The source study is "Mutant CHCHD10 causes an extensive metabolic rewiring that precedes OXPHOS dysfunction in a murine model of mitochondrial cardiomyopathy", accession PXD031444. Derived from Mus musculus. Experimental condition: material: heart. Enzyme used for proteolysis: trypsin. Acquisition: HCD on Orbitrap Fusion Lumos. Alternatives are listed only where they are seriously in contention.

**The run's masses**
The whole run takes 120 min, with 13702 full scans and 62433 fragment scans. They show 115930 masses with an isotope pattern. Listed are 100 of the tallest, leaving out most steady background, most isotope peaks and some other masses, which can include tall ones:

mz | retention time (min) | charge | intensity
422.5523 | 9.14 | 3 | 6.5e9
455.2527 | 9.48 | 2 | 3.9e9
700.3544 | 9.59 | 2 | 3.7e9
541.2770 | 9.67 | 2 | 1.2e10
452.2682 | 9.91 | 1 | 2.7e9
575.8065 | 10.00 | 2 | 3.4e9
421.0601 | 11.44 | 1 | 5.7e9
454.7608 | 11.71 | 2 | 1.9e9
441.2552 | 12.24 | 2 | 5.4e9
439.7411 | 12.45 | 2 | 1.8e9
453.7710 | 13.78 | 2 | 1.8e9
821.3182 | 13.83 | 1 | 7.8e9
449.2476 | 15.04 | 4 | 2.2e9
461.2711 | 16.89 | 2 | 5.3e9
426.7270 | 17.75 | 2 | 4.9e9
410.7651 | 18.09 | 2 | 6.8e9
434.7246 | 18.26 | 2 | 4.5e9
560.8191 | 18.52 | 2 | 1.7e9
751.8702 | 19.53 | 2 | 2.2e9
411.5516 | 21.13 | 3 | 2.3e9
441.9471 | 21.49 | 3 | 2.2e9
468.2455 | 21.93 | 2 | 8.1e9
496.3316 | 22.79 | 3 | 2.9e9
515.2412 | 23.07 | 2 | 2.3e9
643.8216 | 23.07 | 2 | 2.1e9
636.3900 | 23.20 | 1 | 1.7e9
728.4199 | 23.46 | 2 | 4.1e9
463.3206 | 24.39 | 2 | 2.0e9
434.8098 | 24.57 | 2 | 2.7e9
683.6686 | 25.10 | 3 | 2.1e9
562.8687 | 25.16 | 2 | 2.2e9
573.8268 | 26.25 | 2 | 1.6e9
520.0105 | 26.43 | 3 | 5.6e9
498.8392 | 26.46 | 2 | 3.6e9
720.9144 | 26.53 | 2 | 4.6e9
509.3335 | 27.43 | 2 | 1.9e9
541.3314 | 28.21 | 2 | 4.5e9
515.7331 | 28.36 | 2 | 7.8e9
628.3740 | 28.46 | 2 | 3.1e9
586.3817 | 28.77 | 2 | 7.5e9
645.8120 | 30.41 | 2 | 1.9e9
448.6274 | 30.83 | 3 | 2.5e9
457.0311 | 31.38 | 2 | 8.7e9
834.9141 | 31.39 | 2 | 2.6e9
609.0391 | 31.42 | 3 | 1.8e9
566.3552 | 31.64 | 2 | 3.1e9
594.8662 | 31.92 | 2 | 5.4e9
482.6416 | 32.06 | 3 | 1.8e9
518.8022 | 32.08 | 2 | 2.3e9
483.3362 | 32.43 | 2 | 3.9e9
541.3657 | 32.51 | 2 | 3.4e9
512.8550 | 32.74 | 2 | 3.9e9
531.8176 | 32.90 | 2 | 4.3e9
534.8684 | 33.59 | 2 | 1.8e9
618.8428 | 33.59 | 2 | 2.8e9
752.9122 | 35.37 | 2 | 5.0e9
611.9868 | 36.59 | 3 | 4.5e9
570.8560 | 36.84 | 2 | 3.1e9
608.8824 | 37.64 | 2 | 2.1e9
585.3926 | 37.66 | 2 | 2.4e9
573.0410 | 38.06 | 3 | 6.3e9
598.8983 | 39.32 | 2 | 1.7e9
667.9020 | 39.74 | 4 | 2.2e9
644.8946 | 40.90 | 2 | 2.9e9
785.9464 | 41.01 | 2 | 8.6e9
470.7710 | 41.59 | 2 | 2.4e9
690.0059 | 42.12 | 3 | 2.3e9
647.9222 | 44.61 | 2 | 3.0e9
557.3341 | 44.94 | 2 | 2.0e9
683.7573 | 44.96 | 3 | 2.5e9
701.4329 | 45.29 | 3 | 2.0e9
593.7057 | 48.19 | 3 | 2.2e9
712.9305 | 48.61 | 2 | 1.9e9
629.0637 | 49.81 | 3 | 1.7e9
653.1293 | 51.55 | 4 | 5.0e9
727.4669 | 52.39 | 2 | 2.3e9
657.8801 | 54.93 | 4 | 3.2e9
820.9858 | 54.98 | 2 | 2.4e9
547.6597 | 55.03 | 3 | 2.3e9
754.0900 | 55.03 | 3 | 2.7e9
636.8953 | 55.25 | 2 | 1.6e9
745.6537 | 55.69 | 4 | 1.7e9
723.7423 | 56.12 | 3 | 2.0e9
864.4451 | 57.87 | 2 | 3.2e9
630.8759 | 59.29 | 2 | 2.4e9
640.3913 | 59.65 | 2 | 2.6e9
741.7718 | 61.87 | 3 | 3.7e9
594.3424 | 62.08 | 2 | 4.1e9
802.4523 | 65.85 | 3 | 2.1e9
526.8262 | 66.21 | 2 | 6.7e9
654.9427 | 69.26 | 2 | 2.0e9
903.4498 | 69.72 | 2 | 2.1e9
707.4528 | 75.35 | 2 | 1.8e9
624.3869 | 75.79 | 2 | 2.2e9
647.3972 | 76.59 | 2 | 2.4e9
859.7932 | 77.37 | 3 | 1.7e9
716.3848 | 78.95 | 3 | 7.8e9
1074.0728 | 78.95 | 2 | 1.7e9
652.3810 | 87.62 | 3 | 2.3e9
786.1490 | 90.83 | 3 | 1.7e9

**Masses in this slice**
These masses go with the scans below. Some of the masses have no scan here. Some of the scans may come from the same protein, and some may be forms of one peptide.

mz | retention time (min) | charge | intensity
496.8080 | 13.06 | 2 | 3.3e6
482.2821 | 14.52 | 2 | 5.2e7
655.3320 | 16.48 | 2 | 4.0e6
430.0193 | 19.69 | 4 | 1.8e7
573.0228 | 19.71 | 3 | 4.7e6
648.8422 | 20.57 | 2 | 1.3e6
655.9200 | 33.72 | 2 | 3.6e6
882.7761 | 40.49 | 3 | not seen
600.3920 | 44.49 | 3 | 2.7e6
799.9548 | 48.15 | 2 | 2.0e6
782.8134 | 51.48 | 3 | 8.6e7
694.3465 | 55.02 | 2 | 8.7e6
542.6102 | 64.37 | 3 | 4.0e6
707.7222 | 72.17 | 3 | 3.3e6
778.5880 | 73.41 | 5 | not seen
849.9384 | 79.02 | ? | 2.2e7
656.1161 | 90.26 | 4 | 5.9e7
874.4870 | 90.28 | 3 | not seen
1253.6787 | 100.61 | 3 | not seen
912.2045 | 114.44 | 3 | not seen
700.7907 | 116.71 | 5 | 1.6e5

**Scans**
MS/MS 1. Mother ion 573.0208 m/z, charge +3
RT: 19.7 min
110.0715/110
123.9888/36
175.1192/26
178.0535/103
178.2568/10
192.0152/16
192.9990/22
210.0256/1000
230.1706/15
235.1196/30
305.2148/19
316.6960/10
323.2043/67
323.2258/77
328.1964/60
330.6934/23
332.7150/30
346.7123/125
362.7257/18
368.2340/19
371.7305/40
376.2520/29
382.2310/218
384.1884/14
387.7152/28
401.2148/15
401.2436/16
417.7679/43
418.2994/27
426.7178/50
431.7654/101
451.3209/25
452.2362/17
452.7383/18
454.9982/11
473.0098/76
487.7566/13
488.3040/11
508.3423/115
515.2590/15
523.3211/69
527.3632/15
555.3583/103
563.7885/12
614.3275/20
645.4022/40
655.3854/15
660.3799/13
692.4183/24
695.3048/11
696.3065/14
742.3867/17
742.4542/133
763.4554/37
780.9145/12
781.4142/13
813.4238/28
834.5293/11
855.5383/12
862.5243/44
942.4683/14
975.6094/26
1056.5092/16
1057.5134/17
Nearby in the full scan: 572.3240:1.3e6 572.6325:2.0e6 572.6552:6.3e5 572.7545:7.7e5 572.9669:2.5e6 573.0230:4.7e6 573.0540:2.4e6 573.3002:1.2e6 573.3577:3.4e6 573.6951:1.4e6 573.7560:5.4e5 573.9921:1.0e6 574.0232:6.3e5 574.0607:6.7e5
Fragment annotation: y1 +K(+304.21) (451.3209), y2 +G (508.3423), y3 +H (645.4022), y3²⁺ (323.2043), y4 +P (742.4542), y4²⁺ (371.7305), y5 +I (855.5383), b1 +(+304.21)-L (418.2994), b2 +H (555.3583), b3 +H (692.4183), b3²⁺ (346.7123), b4 +A (763.4554), b4²⁺ (382.2310), b5 +V (862.5243), b5²⁺ (431.7654), b6 +I (975.6094), b6²⁺ (488.3040), a2 (527.3632), a5 (834.5293), Imm-H (110.0715), cleaved tag (305.2148)
First choice: (+304.21)-LHHAVIPHGK(+304.21) - 99%
Source protein: NADH dehydrogenase [ubiquinone] 1 alpha subcomplex subunit 9, mitochondrial (Ndufa9, Q9DC69)

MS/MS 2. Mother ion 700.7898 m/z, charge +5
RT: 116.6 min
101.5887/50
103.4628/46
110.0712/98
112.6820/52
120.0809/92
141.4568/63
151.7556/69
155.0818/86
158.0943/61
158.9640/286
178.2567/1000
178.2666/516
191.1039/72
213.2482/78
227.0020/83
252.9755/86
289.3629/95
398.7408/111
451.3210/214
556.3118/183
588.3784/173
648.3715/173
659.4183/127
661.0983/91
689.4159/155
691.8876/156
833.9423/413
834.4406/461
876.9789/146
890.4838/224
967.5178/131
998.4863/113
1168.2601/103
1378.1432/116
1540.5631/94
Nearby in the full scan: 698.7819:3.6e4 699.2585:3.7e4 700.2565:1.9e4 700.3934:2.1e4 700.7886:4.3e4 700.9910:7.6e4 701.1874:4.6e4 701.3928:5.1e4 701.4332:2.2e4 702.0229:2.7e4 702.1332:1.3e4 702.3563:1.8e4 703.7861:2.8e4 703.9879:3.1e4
Fragment annotation: nothing assigned
First choice: unidentified

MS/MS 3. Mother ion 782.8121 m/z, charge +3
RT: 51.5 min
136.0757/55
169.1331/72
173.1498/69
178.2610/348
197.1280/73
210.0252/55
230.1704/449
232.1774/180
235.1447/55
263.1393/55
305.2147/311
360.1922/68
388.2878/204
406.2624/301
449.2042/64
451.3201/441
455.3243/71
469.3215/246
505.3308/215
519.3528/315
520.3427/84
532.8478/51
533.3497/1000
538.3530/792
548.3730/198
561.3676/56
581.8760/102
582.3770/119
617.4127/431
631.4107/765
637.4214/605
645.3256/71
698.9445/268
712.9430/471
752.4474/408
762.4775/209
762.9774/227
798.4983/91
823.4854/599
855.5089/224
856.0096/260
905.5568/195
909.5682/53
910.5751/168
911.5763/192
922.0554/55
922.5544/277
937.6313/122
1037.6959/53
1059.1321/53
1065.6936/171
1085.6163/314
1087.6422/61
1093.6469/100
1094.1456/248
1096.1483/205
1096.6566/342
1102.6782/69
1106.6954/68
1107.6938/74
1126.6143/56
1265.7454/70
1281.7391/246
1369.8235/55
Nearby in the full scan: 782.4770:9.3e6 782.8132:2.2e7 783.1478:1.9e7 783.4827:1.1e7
Fragment annotation: y1 +K(+304.21) (451.3201), y2 +S (538.3530), y3 +V (637.4214), y4 +D (752.4474), y5 +A (823.4854), y6 +V (922.5544), y7 +Y (1085.6163), y9 +PV (1281.7391), b1 +(+304.21)-T (406.2624), b2 +V (505.3308), b3 +K(+304.21) (937.6313), b3²⁺ (469.3215), b4 +Q (1065.6936), b4²⁺ (533.3497), b5²⁺ +P (581.8760), b6²⁺ +V (631.4107), b7²⁺ +Y (712.9430), b8²⁺ +V (762.4775), b10²⁺ +AD (855.5089), y2-H2O (520.3427), a4 (1037.6959), int. PV-CO (169.1331), int. PV (197.1280), int. VY-CO (235.1447), int. VY (263.1393), int. PVY (360.1922), int. YVAD (449.2042), int. K(+304.21)Q (561.3676), int. PVYVAD (645.3256), Imm-Y (136.0757), cleaved tag (305.2147), b5²⁺+i (582.3770), b8²⁺+i (762.9774), b10²⁺+i (856.0096)
First choice: (+304.21)-TVK(+304.21)QPVYVADVSK(+304.21) - 99%
Source protein: NADH dehydrogenase [ubiquinone] 1 alpha subcomplex subunit 9, mitochondrial (Ndufa9, Q9DC69)

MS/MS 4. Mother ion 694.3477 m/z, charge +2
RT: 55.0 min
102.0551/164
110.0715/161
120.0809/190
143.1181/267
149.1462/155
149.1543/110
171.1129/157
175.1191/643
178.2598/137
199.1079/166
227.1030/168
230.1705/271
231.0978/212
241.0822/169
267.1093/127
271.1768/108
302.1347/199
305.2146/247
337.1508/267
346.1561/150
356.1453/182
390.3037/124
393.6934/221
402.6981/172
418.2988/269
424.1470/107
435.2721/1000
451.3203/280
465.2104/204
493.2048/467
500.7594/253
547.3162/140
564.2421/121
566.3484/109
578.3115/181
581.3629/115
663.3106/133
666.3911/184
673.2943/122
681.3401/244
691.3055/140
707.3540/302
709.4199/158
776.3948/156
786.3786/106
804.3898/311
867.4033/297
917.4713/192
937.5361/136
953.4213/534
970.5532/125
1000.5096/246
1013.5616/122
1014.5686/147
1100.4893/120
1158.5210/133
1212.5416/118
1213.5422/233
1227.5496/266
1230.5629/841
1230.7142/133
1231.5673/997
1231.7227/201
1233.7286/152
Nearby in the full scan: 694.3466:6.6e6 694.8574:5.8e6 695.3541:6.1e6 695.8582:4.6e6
Fragment annotation: y1 +R (175.1191), y3 +FL (435.2721), y5 +MD (681.3401), y7 +GE (867.4033), b3 +(+304.21)-SEG (578.3115), b4 +E (707.3540), b6 +MD (953.4213), b7 +F (1100.4893), y2-NH3 (271.1768), Imm-E (102.0551), Imm-F (120.0809), cleaved tag (305.2146)
First choice: (+304.21)-SEGEMDFLR - 99%
Source protein: Eukaryotic translation initiation factor 3 subunit L (Eif3l, Q8QZY1)

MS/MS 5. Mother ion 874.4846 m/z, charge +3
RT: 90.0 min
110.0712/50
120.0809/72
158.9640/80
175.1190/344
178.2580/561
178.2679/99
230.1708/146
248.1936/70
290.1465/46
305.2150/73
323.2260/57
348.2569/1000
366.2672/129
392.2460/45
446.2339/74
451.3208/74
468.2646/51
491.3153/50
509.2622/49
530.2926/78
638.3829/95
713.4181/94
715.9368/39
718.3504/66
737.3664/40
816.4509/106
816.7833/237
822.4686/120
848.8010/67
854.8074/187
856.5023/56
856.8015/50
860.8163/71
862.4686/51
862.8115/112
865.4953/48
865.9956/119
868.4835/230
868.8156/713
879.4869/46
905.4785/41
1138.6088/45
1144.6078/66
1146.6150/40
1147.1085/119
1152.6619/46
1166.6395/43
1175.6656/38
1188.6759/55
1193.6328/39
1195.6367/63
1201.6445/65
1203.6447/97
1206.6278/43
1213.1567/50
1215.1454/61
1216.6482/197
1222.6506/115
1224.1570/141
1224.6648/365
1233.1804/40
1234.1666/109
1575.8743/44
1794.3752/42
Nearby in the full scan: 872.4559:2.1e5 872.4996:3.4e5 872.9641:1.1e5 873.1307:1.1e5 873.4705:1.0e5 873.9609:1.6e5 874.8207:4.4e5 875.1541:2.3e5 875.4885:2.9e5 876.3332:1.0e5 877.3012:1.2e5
Fragment annotation: y1 +R (175.1190), y2 +D (290.1465), y15²⁺ (879.4869), b1 +(+304.21)-S (392.2460), b2 +V (491.3153), b3 +F (638.3829), b10²⁺ (715.9368), b13²⁺ +PSD (865.4953), b19²⁺ (1224.1570), p-H2O³⁺ (868.4835), p-NH3³⁺ (868.8156), Imm-F (120.0809), cleaved tag (305.2150), b19²⁺+i (1224.6648)
First choice: (+304.21)-SVFPEAIIIRPSDIFGREDR - 90%
Source protein: NADH dehydrogenase [ubiquinone] 1 alpha subcomplex subunit 9, mitochondrial (Ndufa9, Q9DC69)

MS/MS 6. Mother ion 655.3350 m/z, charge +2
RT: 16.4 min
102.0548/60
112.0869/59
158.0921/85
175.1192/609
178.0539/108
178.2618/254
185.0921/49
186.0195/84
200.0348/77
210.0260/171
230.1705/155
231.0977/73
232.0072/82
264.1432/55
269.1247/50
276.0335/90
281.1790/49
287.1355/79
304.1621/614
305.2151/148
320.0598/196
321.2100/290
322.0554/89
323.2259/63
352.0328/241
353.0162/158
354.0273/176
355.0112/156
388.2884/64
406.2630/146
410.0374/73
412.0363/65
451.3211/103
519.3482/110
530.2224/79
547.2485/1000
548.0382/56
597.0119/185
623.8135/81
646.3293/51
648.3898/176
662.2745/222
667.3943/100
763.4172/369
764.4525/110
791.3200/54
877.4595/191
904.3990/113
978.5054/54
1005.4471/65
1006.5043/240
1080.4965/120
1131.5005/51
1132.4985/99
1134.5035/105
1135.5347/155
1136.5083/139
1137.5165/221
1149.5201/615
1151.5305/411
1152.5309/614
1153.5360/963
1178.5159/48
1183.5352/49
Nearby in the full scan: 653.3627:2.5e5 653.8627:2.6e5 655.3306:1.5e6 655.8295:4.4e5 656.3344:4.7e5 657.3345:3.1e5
Fragment annotation: y1 +R (175.1192), y2 +E (304.1621), y4 +NE (547.2485), y5 +D (662.2745), y6 +E (791.3200), y7 +L (904.3990), b1 +(+304.21)-T (406.2630), b2 +L (519.3482), b3 +E (648.3898), b4 +D (763.4172), b5 +N (877.4595), b6 +E (1006.5043), y1-NH3 (158.0921), y2-NH3 (287.1355), y4-NH3 (530.2224), a6 (978.5054), p-H2O²⁺ (646.3293), Imm-E (102.0548), Imm-R-NH3 (112.0869), cleaved tag (305.2151)
First choice: (+304.21)-TLEDNEER - 99%
Source protein: Glutamate decarboxylase 2 (Gad2, P48320)

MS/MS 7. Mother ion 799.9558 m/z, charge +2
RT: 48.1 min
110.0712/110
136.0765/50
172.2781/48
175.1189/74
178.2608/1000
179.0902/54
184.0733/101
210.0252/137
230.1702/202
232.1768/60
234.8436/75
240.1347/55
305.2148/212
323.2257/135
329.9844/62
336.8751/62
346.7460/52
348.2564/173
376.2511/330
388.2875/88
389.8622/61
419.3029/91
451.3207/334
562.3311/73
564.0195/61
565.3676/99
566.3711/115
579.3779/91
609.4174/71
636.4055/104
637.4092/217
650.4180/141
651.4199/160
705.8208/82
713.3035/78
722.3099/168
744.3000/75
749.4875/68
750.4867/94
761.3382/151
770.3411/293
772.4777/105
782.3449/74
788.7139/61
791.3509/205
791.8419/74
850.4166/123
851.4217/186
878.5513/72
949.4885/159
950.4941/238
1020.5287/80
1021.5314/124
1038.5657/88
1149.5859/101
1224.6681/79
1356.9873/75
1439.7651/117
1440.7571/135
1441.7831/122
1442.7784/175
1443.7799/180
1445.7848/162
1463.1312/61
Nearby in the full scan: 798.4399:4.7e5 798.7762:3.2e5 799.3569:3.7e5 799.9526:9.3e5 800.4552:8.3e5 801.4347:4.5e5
Fragment annotation: y1 +K(+304.21) (451.3207), y2 +Q (579.3779), y3 +A (650.4180), y4 +V (749.4875), b1 +(+304.21)-A (376.2511), b2 +W (562.3311), b4 +C(+57.02)Q (850.4166), b5 +V (949.4885), b6 +A (1020.5287), a1 (348.2564), cleaved tag (305.2148)
First choice: (+304.21)-AWC(+57.02)QVAQK(+304.21) - 99%
Source protein: Glutamate decarboxylase 2 (Gad2, P48320)

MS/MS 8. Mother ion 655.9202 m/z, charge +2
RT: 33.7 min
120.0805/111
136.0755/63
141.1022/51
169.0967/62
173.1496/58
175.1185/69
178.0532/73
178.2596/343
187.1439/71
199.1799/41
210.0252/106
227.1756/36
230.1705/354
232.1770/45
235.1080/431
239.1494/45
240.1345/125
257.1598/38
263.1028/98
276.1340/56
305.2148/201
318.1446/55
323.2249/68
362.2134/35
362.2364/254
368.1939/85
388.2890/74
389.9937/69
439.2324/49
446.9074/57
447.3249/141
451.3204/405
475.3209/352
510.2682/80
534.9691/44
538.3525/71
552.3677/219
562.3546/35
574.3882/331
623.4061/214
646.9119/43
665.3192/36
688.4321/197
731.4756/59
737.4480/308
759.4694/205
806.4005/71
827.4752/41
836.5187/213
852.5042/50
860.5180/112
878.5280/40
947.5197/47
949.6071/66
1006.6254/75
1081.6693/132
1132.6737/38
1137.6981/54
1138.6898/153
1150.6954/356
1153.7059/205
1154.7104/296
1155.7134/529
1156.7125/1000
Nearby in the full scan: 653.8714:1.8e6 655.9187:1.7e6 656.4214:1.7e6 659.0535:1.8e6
Fragment annotation: y1 +K(+304.21) (451.3204), y2 +T (552.3677), y3 +A (623.4061), y4 +N (737.4480), y5 +V (836.5187), y6 +I (949.6071), b1 +(+304.21)-G (362.2364), b2 +I (475.3209), b3 +V (574.3882), b4 +N (688.4321), b5 +A (759.4694), b6 +T (860.5180), a2 (447.3249), a5 (731.4756), p-H2O²⁺ (646.9119), cleaved tag (305.2148)
First choice: (+304.21)-GIVNATK(+304.21) - 99%
Source protein: NADH dehydrogenase [ubiquinone] 1 alpha subcomplex subunit 9, mitochondrial (Ndufa9, Q9DC69)

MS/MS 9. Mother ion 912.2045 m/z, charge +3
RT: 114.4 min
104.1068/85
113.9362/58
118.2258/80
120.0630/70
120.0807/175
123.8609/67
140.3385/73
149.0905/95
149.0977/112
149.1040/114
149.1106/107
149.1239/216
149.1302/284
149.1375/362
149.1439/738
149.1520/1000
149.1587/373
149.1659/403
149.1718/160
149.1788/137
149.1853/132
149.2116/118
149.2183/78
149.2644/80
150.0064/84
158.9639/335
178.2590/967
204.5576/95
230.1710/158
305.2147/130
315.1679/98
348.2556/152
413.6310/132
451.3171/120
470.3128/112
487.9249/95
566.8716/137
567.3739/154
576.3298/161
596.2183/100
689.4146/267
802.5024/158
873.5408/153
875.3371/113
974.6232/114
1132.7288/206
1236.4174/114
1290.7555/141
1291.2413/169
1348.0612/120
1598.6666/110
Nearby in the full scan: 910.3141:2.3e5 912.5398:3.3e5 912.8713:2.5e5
Fragment annotation: y1 +K(+304.21) (451.3171), y7 (1132.7288), y7²⁺ (566.8716), b3 +(+304.21)-AAE (576.3298), b4 +L (689.4146), b5 +I (802.5024), b6 +A (873.5408), a1 (348.2556), cleaved tag (305.2147), y7²⁺+i (567.3739)
First choice: (+304.21)-AAELIANSLATAGDGLIELRK(+304.21) - 85%
Source protein: Prohibitin 1 (Phb1, P67778)

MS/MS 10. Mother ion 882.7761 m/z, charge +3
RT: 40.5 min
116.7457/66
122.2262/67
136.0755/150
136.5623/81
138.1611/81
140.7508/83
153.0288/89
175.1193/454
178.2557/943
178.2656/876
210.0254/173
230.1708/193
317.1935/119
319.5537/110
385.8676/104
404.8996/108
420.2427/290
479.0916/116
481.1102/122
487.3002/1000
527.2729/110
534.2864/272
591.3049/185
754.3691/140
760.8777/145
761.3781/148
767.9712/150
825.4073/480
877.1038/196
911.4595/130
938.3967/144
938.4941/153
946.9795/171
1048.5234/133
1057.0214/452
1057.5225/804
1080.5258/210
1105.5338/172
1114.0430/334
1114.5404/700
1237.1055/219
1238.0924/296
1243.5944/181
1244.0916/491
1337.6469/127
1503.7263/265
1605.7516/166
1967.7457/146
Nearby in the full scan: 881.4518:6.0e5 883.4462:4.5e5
Fragment annotation: y1 +R (175.1193), y3 +AA (317.1935), y5 +GI (487.3002), y14²⁺ (760.8777), y17²⁺ +IST (911.4595), y18²⁺ +A (946.9795), y20²⁺ +GY (1057.0214), y21²⁺ +N (1114.0430), b1 +(+304.21)-N(+0.98) (420.2427), b2 +N (534.2864), b3 +G (591.3049), b4 +Y (754.3691), b5 +A (825.4073), b6 +I (938.4941), y14-NH3 (1503.7263), y21-NH3²⁺ (1105.5338), p-NH3³⁺ (877.1038), Imm-Y (136.0755), y14²⁺+i (761.3781), y20²⁺+i (1057.5225), y21²⁺+i (1114.5404)
First choice: (+304.21)-N(+0.98)NGYAISTPTSEQYRGDGIAAR - 70%; (+304.21)-NN(+0.98)GYAISTPTSEQYRGDGIAAR - 20%
Localization is not certain.
Source protein: 2-oxoisovalerate dehydrogenase subunit alpha, mitochondrial (Bckdha, P50136)

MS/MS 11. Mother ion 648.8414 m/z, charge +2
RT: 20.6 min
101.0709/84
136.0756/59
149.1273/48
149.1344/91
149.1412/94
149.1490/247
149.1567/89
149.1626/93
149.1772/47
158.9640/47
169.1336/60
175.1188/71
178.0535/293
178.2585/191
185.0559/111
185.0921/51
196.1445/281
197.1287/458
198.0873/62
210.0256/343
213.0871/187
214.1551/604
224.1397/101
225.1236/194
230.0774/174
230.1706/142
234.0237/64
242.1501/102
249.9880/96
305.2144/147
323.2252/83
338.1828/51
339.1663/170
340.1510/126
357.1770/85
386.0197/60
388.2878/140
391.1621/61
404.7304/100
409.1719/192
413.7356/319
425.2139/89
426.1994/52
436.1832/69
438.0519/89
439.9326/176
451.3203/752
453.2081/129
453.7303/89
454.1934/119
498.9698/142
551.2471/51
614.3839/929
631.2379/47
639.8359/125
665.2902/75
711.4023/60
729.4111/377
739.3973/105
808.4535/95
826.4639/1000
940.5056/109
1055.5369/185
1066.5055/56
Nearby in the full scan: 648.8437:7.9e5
Fragment annotation: y1 +K(+304.21) (451.3203), y2 +Y (614.3839), y3 +D (729.4111), y4 +P (826.4639), y4²⁺ (413.7356), y5 +N (940.5056), y6 +D (1055.5369), b2 +QI (242.1501), b3 +D (357.1770), y3-H2O (711.4023), y4-H2O (808.4535), y4-H2O²⁺ (404.7304), b2-H2O (224.1397), b2-NH3 (225.1236), b3-H2O (339.1663), b3-NH3 (340.1510), b4-H2O (453.2081), b4-NH3 (454.1934), b5-NH3 (551.2471), b6-H2O (665.2902), a1 (101.0709), a2 (214.1551), p-H2O²⁺ (639.8359), int. PD-CO (185.0921), int. PD (213.0871), int. DN (230.0774), Imm-Y (136.0756), cleaved tag (305.2144)
First choice: QIDNPDYK(+304.21) - 99%
Source protein: Calreticulin (Calr, P14211)

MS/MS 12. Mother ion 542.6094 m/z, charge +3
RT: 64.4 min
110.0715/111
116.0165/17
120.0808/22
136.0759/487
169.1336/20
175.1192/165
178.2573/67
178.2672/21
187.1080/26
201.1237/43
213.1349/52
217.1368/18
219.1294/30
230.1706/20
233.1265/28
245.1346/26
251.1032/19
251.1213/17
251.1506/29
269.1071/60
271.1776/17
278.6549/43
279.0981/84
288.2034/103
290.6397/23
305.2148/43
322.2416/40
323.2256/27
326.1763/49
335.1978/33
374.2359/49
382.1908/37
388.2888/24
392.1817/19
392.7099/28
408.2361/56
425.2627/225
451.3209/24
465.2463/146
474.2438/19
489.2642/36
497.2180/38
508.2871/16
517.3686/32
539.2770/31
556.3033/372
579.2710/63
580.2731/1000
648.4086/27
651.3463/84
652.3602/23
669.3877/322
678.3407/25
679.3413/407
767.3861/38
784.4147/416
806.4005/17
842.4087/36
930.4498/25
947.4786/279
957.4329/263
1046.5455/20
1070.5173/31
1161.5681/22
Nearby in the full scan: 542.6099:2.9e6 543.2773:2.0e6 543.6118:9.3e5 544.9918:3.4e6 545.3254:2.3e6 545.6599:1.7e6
Fragment annotation: y1 +R (175.1192), y2 +L (288.2034), y3 +H (425.2627), y3²⁺ (213.1349), y4 +M (556.3033), y4²⁺ (278.6549), y5 +I (669.3877), y5²⁺ (335.1978), y6 +D (784.4147), y6²⁺ (392.7099), y7 +Y (947.4786), y7²⁺ (474.2438), y8 +V (1046.5455), y9 +D (1161.5681), b1 +(+304.21)-C(+57.02) (465.2463), b2 +D (580.2731), b3 +V (679.3413), b4 +Y (842.4087), b5 +D (957.4329), b6 +I (1070.5173), y2-NH3 (271.1776), y3-NH3 (408.2361), y4-NH3 (539.2770), y5-NH3 (652.3602), y6-NH3 (767.3861), y7-NH3 (930.4498), a3 (651.3463), int. IM-CO (217.1368), int. IM (245.1346), int. YD-CO (251.1032), int. HL (251.1506), int. MH (269.1071), int. YD (279.0981), int. IMH (382.1908), int. YDI (392.1817), int. DIMH (497.2180), Imm-H (110.0715), Imm-Y (136.0759), cleaved tag (305.2148)
First choice: (+304.21)-C(+57.02)DVYDIMHLR - 99%
Source protein: NADH dehydrogenase [ubiquinone] 1 alpha subcomplex subunit 9, mitochondrial (Ndufa9, Q9DC69)

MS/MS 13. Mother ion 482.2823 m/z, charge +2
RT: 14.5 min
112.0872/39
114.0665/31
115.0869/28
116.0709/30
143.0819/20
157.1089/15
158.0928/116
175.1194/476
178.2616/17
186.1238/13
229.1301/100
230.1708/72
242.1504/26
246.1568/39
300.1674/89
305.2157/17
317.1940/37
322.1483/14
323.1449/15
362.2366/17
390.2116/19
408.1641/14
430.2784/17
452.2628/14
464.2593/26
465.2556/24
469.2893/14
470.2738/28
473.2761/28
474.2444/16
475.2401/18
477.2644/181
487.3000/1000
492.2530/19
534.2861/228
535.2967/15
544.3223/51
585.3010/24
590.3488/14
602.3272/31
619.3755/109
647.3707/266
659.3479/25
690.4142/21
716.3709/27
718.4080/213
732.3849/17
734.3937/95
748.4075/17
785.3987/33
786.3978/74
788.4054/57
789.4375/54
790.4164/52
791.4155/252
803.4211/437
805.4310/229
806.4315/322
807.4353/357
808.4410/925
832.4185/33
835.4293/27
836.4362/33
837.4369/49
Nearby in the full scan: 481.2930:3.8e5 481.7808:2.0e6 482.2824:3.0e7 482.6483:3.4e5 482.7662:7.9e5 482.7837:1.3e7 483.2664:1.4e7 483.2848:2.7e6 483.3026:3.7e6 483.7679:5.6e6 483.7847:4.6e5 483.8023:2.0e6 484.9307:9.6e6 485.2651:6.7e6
Fragment annotation: y1 +R (175.1194), y2 +A (246.1568), y3 +A (317.1940), y4 +I (430.2784), y5 +G (487.3000), y6 +D (602.3272), b1 +(+304.21)-G (362.2366), b2 +D (477.2644), b3 +G (534.2861), b4 +I (647.3707), b5 +A (718.4080), b6 +A (789.4375), y1-H2O (157.1089), y1-NH3 (158.0928), y2-NH3 (229.1301), y3-NH3 (300.1674), y5-NH3 (470.2738), y6-NH3 (585.3010), a4 (619.3755), a5 (690.4142), p-H2O²⁺ (473.2761), int. AA-CO (115.0869), int. AA (143.0819), int. GIA (242.1504), Imm-R-NH3 (112.0872), cleaved tag (305.2157)
First choice: (+304.21)-GDGIAAR - 99%
Source protein: 2-oxoisovalerate dehydrogenase subunit alpha, mitochondrial (Bckdha, P50136)

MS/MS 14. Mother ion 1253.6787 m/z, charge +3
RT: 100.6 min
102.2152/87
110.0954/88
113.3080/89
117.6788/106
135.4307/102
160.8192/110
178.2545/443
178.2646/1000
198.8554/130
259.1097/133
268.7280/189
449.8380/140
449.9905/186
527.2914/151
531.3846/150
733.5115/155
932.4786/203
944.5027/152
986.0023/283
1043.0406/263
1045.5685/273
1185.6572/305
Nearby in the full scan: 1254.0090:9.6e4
Fragment annotation: nothing assigned
First choice: none found

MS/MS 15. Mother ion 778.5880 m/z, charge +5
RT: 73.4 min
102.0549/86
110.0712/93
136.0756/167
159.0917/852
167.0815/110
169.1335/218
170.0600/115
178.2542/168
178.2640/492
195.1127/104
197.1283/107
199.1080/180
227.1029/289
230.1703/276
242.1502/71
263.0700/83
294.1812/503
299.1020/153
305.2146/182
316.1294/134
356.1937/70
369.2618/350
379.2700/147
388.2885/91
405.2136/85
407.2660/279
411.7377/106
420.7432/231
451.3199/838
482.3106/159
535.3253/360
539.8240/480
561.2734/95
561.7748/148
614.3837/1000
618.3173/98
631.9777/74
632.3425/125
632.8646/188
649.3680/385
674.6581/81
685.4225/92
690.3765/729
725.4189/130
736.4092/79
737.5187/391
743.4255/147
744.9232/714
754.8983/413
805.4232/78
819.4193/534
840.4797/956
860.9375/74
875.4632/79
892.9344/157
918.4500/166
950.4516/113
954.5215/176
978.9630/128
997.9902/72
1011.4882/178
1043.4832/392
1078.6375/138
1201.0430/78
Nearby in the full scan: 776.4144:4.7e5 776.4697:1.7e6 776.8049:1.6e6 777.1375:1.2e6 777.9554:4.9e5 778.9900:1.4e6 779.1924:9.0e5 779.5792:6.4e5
Fragment annotation: y1 +K(+304.21) (451.3199), y2 +Y (614.3837), y3 +E (743.4255), y4 +P (840.4797), y4²⁺ (420.7432), y5 +N (954.5215), y10²⁺ (744.9232), b1 +(+304.21)-K(+304.21) (737.5187), b1²⁺ (369.2618), b3²⁺ +PE (482.3106), b4 +D (1078.6375), b4²⁺ (539.8240), b5²⁺ +W (632.8646), b6²⁺ +D (690.3765), b7²⁺ +E (754.8983), b8²⁺ +E (819.4193), b9²⁺ +M(+15.99) (892.9344), b10²⁺ +D (950.4516), b11²⁺ +G (978.9630), b12²⁺ +E (1043.4832), b14²⁺ +WE (1201.0430), y3-H2O (725.4189), y4-H2O²⁺ (411.7377), y10-NH3²⁺ (736.4092), int. PV-CO (169.1335), int. PP (195.1127), int. PV (197.1283), int. PE-CO (199.1080), int. PE (227.1029), int. IQ (242.1502), int. M(+15.99)D (263.0700), int. PPV (294.1812), int. EW (316.1294), int. IQN (356.1937), int. PPVI (407.2660), int. PPVIQ (535.3253), int. PPVIQN (649.3680), Imm-E (102.0549), Imm-Y (136.0756), Imm-W (159.0917), cleaved tag (305.2146)
First choice: (+304.21)-K(+304.21)PEDWDEEM(+15.99)DGEWEPPVIQNPEYK(+304.21) - 99%
Source protein: Calreticulin (Calr, P14211)

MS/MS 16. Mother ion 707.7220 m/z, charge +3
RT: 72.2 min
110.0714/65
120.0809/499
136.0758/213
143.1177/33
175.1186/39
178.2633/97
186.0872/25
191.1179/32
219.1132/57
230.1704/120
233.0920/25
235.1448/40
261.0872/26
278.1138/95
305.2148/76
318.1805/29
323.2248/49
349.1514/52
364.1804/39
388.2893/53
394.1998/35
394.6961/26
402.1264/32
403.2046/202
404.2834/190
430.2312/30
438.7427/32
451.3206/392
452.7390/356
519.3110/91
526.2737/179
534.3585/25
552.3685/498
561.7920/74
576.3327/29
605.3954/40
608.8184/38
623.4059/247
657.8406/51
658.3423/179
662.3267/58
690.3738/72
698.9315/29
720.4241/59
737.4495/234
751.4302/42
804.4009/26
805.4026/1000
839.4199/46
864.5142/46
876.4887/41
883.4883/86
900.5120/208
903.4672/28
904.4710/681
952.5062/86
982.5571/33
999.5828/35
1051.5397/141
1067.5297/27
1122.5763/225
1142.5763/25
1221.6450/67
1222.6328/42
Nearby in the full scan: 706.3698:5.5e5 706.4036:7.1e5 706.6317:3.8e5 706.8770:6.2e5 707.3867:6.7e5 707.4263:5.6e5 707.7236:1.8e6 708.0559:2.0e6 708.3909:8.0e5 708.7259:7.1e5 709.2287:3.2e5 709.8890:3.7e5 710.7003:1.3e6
Fragment annotation: y1 +K(+304.21) (451.3206), y2 +T (552.3685), y3 +A (623.4059), y4 +N (737.4495), y5 +Y (900.5120), y6 +V (999.5828), b1 +(+304.21)-V (404.2834), b2 +D (519.3110), b3 +G (576.3327), b4 +N (690.3738), b5 +D (805.4026), b6 +V (904.4710), b7 +F (1051.5397), b8 +A (1122.5763), b9 +V (1221.6450), y2-H2O (534.3585), y3-H2O (605.3954), y4-NH3 (720.4241), y5-NH3 (883.4883), y6-NH3 (982.5571), int. NA (186.0872), int. FA-CO (191.1179), int. FA (219.1132), int. YN (278.1138), int. VFA (318.1805), int. YNA (349.1514), int. DGND (402.1264), Imm-F (120.0809), Imm-Y (136.0758), cleaved tag (305.2148)
First choice: (+304.21)-VDGNDVFAVYNATK(+304.21) - 99%
Source protein: 2-oxoisovalerate dehydrogenase subunit alpha, mitochondrial (Bckdha, P50136)

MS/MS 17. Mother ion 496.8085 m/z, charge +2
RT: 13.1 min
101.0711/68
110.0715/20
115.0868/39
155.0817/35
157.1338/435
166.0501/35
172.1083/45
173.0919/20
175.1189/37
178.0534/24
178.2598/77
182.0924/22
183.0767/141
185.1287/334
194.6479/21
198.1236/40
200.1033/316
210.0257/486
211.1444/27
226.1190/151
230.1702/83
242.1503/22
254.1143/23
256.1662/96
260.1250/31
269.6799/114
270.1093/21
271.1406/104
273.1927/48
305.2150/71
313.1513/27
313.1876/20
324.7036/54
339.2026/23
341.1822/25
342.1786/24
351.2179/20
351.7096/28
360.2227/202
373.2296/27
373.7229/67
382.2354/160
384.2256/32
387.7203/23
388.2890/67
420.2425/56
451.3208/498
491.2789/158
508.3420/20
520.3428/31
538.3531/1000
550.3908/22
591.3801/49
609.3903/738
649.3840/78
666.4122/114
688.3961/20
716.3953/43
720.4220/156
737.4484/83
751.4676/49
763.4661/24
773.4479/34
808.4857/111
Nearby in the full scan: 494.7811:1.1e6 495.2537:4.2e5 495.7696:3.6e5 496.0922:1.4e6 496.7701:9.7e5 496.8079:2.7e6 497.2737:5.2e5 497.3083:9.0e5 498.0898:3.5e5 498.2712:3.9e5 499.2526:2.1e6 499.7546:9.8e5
Fragment annotation: y1 +K(+304.21) (451.3208), y2 +S (538.3531), y3 +A (609.3903), y4 +Q (737.4484), y5 +A (808.4857), b2 +AI (185.1287), b3 +A (256.1662), b4 +Q (384.2256), y2-H2O (520.3428), y3-H2O (591.3801), y4-NH3 (720.4220), y4-H2O²⁺ (360.2227), a2 (157.1338), int. AQ-CO (172.1083), int. AQ (200.1033), int. AQA (271.1406), int. IAQ (313.1876), Imm-Q (101.0711), cleaved tag (305.2150)
First choice: AIAQASK(+304.21) - 98%
Source protein: NADH dehydrogenase [ubiquinone] 1 alpha subcomplex subunit 9, mitochondrial (Ndufa9, Q9DC69)

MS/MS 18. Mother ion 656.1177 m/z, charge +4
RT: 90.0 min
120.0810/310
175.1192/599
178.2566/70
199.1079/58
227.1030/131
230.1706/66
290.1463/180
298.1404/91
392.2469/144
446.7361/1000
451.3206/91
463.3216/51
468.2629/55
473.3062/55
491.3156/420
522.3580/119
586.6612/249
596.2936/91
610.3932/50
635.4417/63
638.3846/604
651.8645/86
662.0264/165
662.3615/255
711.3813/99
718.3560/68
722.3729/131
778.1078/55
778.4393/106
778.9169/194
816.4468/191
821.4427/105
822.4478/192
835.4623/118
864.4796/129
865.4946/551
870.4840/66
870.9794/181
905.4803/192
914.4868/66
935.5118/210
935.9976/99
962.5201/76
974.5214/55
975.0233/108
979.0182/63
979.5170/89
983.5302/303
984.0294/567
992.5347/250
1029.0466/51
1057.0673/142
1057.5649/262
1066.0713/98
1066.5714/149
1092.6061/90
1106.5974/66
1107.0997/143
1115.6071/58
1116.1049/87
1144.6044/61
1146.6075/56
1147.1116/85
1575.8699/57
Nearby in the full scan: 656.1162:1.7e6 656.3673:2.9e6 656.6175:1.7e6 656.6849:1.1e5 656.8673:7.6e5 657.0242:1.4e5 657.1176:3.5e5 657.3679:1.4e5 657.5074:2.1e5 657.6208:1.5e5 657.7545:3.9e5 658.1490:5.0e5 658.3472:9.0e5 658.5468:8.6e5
The same neutral mass as scan 5, at another charge and at about the same time. Recurring here: scan 5's b1, b2, b3, b13²⁺, y1 and y2.
Fragment annotation: y1 +R (175.1192), y2 +D (290.1463), y7²⁺ (446.7361), y10²⁺ +PSD (596.2936), y15³⁺ (586.6612), y17²⁺ +PE (992.5347), y17³⁺ (662.0264), y18²⁺ +F (1066.0713), y19²⁺ +V (1115.6071), b1 +(+304.21)-S (392.2469), b2 +V (491.3156), b3 +F (638.3846), b5 +PE (864.4796), b6 +A (935.5118), b13²⁺ (865.4946), b18³⁺ (778.1078), b19³⁺ +D (816.4468), y12-NH3²⁺ (722.3729), y13-NH3²⁺ (778.9169), y14-NH3²⁺ (835.4623), y15-H2O²⁺ (870.4840), y15-NH3²⁺ (870.9794), y17-H2O²⁺ (983.5302), y17-NH3²⁺ (984.0294), y18-H2O²⁺ (1057.0673), y18-NH3²⁺ (1057.5649), y19-H2O²⁺ (1106.5974), y19-NH3²⁺ (1107.0997), b2-H2O (473.3062), a2 (463.3216), a3 (610.3932), p-NH3⁴⁺ (651.8645), int. PE-CO (199.1079), int. PE (227.1030), int. PEA (298.1404), Imm-F (120.0810), y17³⁺+i (662.3615), b18³⁺+i (778.4393), y18²⁺+i (1066.5714), y19²⁺+i (1116.1049)
First choice: (+304.21)-SVFPEAIIIRPSDIFGREDR - 90%
Source protein: NADH dehydrogenase [ubiquinone] 1 alpha subcomplex subunit 9, mitochondrial (Ndufa9, Q9DC69)

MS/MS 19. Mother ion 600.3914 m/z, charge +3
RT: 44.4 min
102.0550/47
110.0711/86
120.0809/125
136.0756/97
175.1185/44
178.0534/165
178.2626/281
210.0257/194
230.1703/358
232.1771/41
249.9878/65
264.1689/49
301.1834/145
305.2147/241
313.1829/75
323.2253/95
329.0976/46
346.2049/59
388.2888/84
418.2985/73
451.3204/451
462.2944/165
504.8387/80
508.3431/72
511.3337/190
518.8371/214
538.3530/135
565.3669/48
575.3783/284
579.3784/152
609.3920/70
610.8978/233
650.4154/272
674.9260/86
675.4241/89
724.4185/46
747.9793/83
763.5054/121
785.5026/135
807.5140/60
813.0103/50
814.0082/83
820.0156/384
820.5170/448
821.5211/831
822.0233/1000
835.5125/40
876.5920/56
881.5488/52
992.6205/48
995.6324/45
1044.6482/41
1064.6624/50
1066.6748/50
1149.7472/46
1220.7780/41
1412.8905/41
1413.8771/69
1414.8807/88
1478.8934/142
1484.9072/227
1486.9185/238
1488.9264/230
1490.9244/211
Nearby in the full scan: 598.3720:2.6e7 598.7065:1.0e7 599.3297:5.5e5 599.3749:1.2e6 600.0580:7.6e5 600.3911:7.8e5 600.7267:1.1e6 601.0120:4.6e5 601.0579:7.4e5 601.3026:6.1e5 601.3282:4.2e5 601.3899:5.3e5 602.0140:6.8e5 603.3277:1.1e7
Fragment annotation: y1 +K(+304.21) (451.3204), y2 +Q (579.3784), y3 +A (650.4154), y4 +L (763.5054), y5 +L (876.5920), b3²⁺ +(+304.21)-GK(+304.21)E (462.2944), b4²⁺ +L (518.8371), b5 +L (1149.7472), b5²⁺ (575.3783), b6 +A (1220.7780), b6²⁺ (610.8978), b7²⁺ +Q (674.9260), Imm-E (102.0550), cleaved tag (305.2147), b7²⁺+i (675.4241)
First choice: (+304.21)-GK(+304.21)ELLAQK(+304.21) - 99%
Source protein: BAR/IMD domain-containing adapter protein 2 (Baiap2, Q8BKX1)

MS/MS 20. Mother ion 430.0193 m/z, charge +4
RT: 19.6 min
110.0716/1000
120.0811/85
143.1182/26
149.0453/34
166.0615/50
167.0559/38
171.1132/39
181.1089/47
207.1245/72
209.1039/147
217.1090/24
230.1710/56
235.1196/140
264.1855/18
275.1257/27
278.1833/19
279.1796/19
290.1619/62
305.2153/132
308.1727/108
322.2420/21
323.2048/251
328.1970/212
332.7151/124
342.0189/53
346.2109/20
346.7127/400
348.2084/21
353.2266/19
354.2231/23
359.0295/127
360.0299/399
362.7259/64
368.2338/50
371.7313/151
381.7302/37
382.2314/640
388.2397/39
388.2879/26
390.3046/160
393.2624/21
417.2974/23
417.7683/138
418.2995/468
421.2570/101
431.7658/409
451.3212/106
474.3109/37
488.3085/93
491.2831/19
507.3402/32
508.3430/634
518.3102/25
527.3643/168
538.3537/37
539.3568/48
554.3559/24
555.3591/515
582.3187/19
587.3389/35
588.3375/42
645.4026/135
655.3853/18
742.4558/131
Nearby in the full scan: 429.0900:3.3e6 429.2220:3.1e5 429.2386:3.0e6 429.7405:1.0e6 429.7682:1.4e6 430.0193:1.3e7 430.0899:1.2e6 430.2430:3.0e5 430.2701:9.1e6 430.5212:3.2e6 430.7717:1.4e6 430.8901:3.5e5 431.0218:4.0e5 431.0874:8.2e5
Same neutral mass as scan 1, in a different charge state and at about the same time. The peaks in common include scan 1's b5²⁺, b6²⁺, y1, y2, y3, y3²⁺, y4 and y4²⁺.
Fragment annotation: y1 +K(+304.21) (451.3212), y2 +G (508.3430), y3 +H (645.4026), y3²⁺ (323.2048), y4 +P (742.4558), y4²⁺ (371.7313), y8³⁺ (388.2397), b1 +(+304.21)-L (418.2995), b2 +H (555.3591), b2²⁺ (278.1833), b3²⁺ +H (346.7127), b4²⁺ +A (382.2314), b5²⁺ +V (431.7658), b6²⁺ +I (488.3085), a1 (390.3046), a2 (527.3643), int. AV-CO (143.1182), int. AV (171.1132), int. HA-CO (181.1089), int. PH-CO (207.1245), int. HA (209.1039), int. PH (235.1196), int. HH (275.1257), int. HAV (308.1727), int. HAVI (421.2570), Imm-H (110.0716), cleaved tag (305.2153)
First choice: (+304.21)-LHHAVIPHGK(+304.21) - 99%
Source protein: NADH dehydrogenase [ubiquinone] 1 alpha subcomplex subunit 9, mitochondrial (Ndufa9, Q9DC69)

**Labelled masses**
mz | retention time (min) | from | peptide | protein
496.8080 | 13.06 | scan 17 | AIAQASK(+304.21) | Ndufa9
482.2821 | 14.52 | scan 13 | (+304.21)-GDGIAAR | Bckdha
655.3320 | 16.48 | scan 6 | (+304.21)-TLEDNEER | Gad2
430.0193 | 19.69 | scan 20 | (+304.21)-LHHAVIPHGK(+304.21) | Ndufa9
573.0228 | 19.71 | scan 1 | (+304.21)-LHHAVIPHGK(+304.21) | Ndufa9
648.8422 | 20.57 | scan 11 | QIDNPDYK(+304.21) | Calr
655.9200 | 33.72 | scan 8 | (+304.21)-GIVNATK(+304.21) | Ndufa9
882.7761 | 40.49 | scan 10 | (+304.21)-N(+0.98)NGYAISTPTSEQYRGDGIAAR (site uncertain) | Bckdha
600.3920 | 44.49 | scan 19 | (+304.21)-GK(+304.21)ELLAQK(+304.21) | Baiap2
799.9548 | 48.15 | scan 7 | (+304.21)-AWC(+57.02)QVAQK(+304.21) | Gad2
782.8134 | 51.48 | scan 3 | (+304.21)-TVK(+304.21)QPVYVADVSK(+304.21) | Ndufa9
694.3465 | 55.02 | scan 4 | (+304.21)-SEGEMDFLR | Eif3l
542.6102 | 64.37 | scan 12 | (+304.21)-C(+57.02)DVYDIMHLR | Ndufa9
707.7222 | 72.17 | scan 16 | (+304.21)-VDGNDVFAVYNATK(+304.21) | Bckdha
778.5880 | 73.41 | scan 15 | (+304.21)-K(+304.21)PEDWDEEM(+15.99)DGEWEPPVIQNPEYK(+304.21) | Calr
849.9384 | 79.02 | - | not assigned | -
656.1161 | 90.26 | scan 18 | (+304.21)-SVFPEAIIIRPSDIFGREDR | Ndufa9
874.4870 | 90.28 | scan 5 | (+304.21)-SVFPEAIIIRPSDIFGREDR | Ndufa9
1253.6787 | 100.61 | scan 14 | not assigned | -
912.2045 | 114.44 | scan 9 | (+304.21)-AAELIANSLATAGDGLIELRK(+304.21) | Phb1
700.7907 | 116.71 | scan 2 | not assigned | -

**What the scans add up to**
- Scans 1, 3, 5, 8, 12, 17, 18 and 20: 6 peptides of NADH dehydrogenase [ubiquinone] 1 alpha subcomplex subunit 9, mitochondrial (Ndufa9, Q9DC69). These scans cover residues 36-45, 86-95, 151-157, 193-212 and 235-254 of its 377 residues.
- Scans 6 and 7: 2 peptides of Glutamate decarboxylase 2 (Gad2, P48320). These scans cover residues 28-35 and 515-522 of its 585 residues.
- Scans 10, 13 and 16: 3 peptides of 2-oxoisovalerate dehydrogenase subunit alpha, mitochondrial (Bckdha, P50136). These scans cover residues 263-284 and 295-308 of its 442 residues.
- Scans 11 and 15: 2 peptides of Calreticulin (Calr, P14211). These scans cover residues 249-272 and 279-286 of its 416 residues.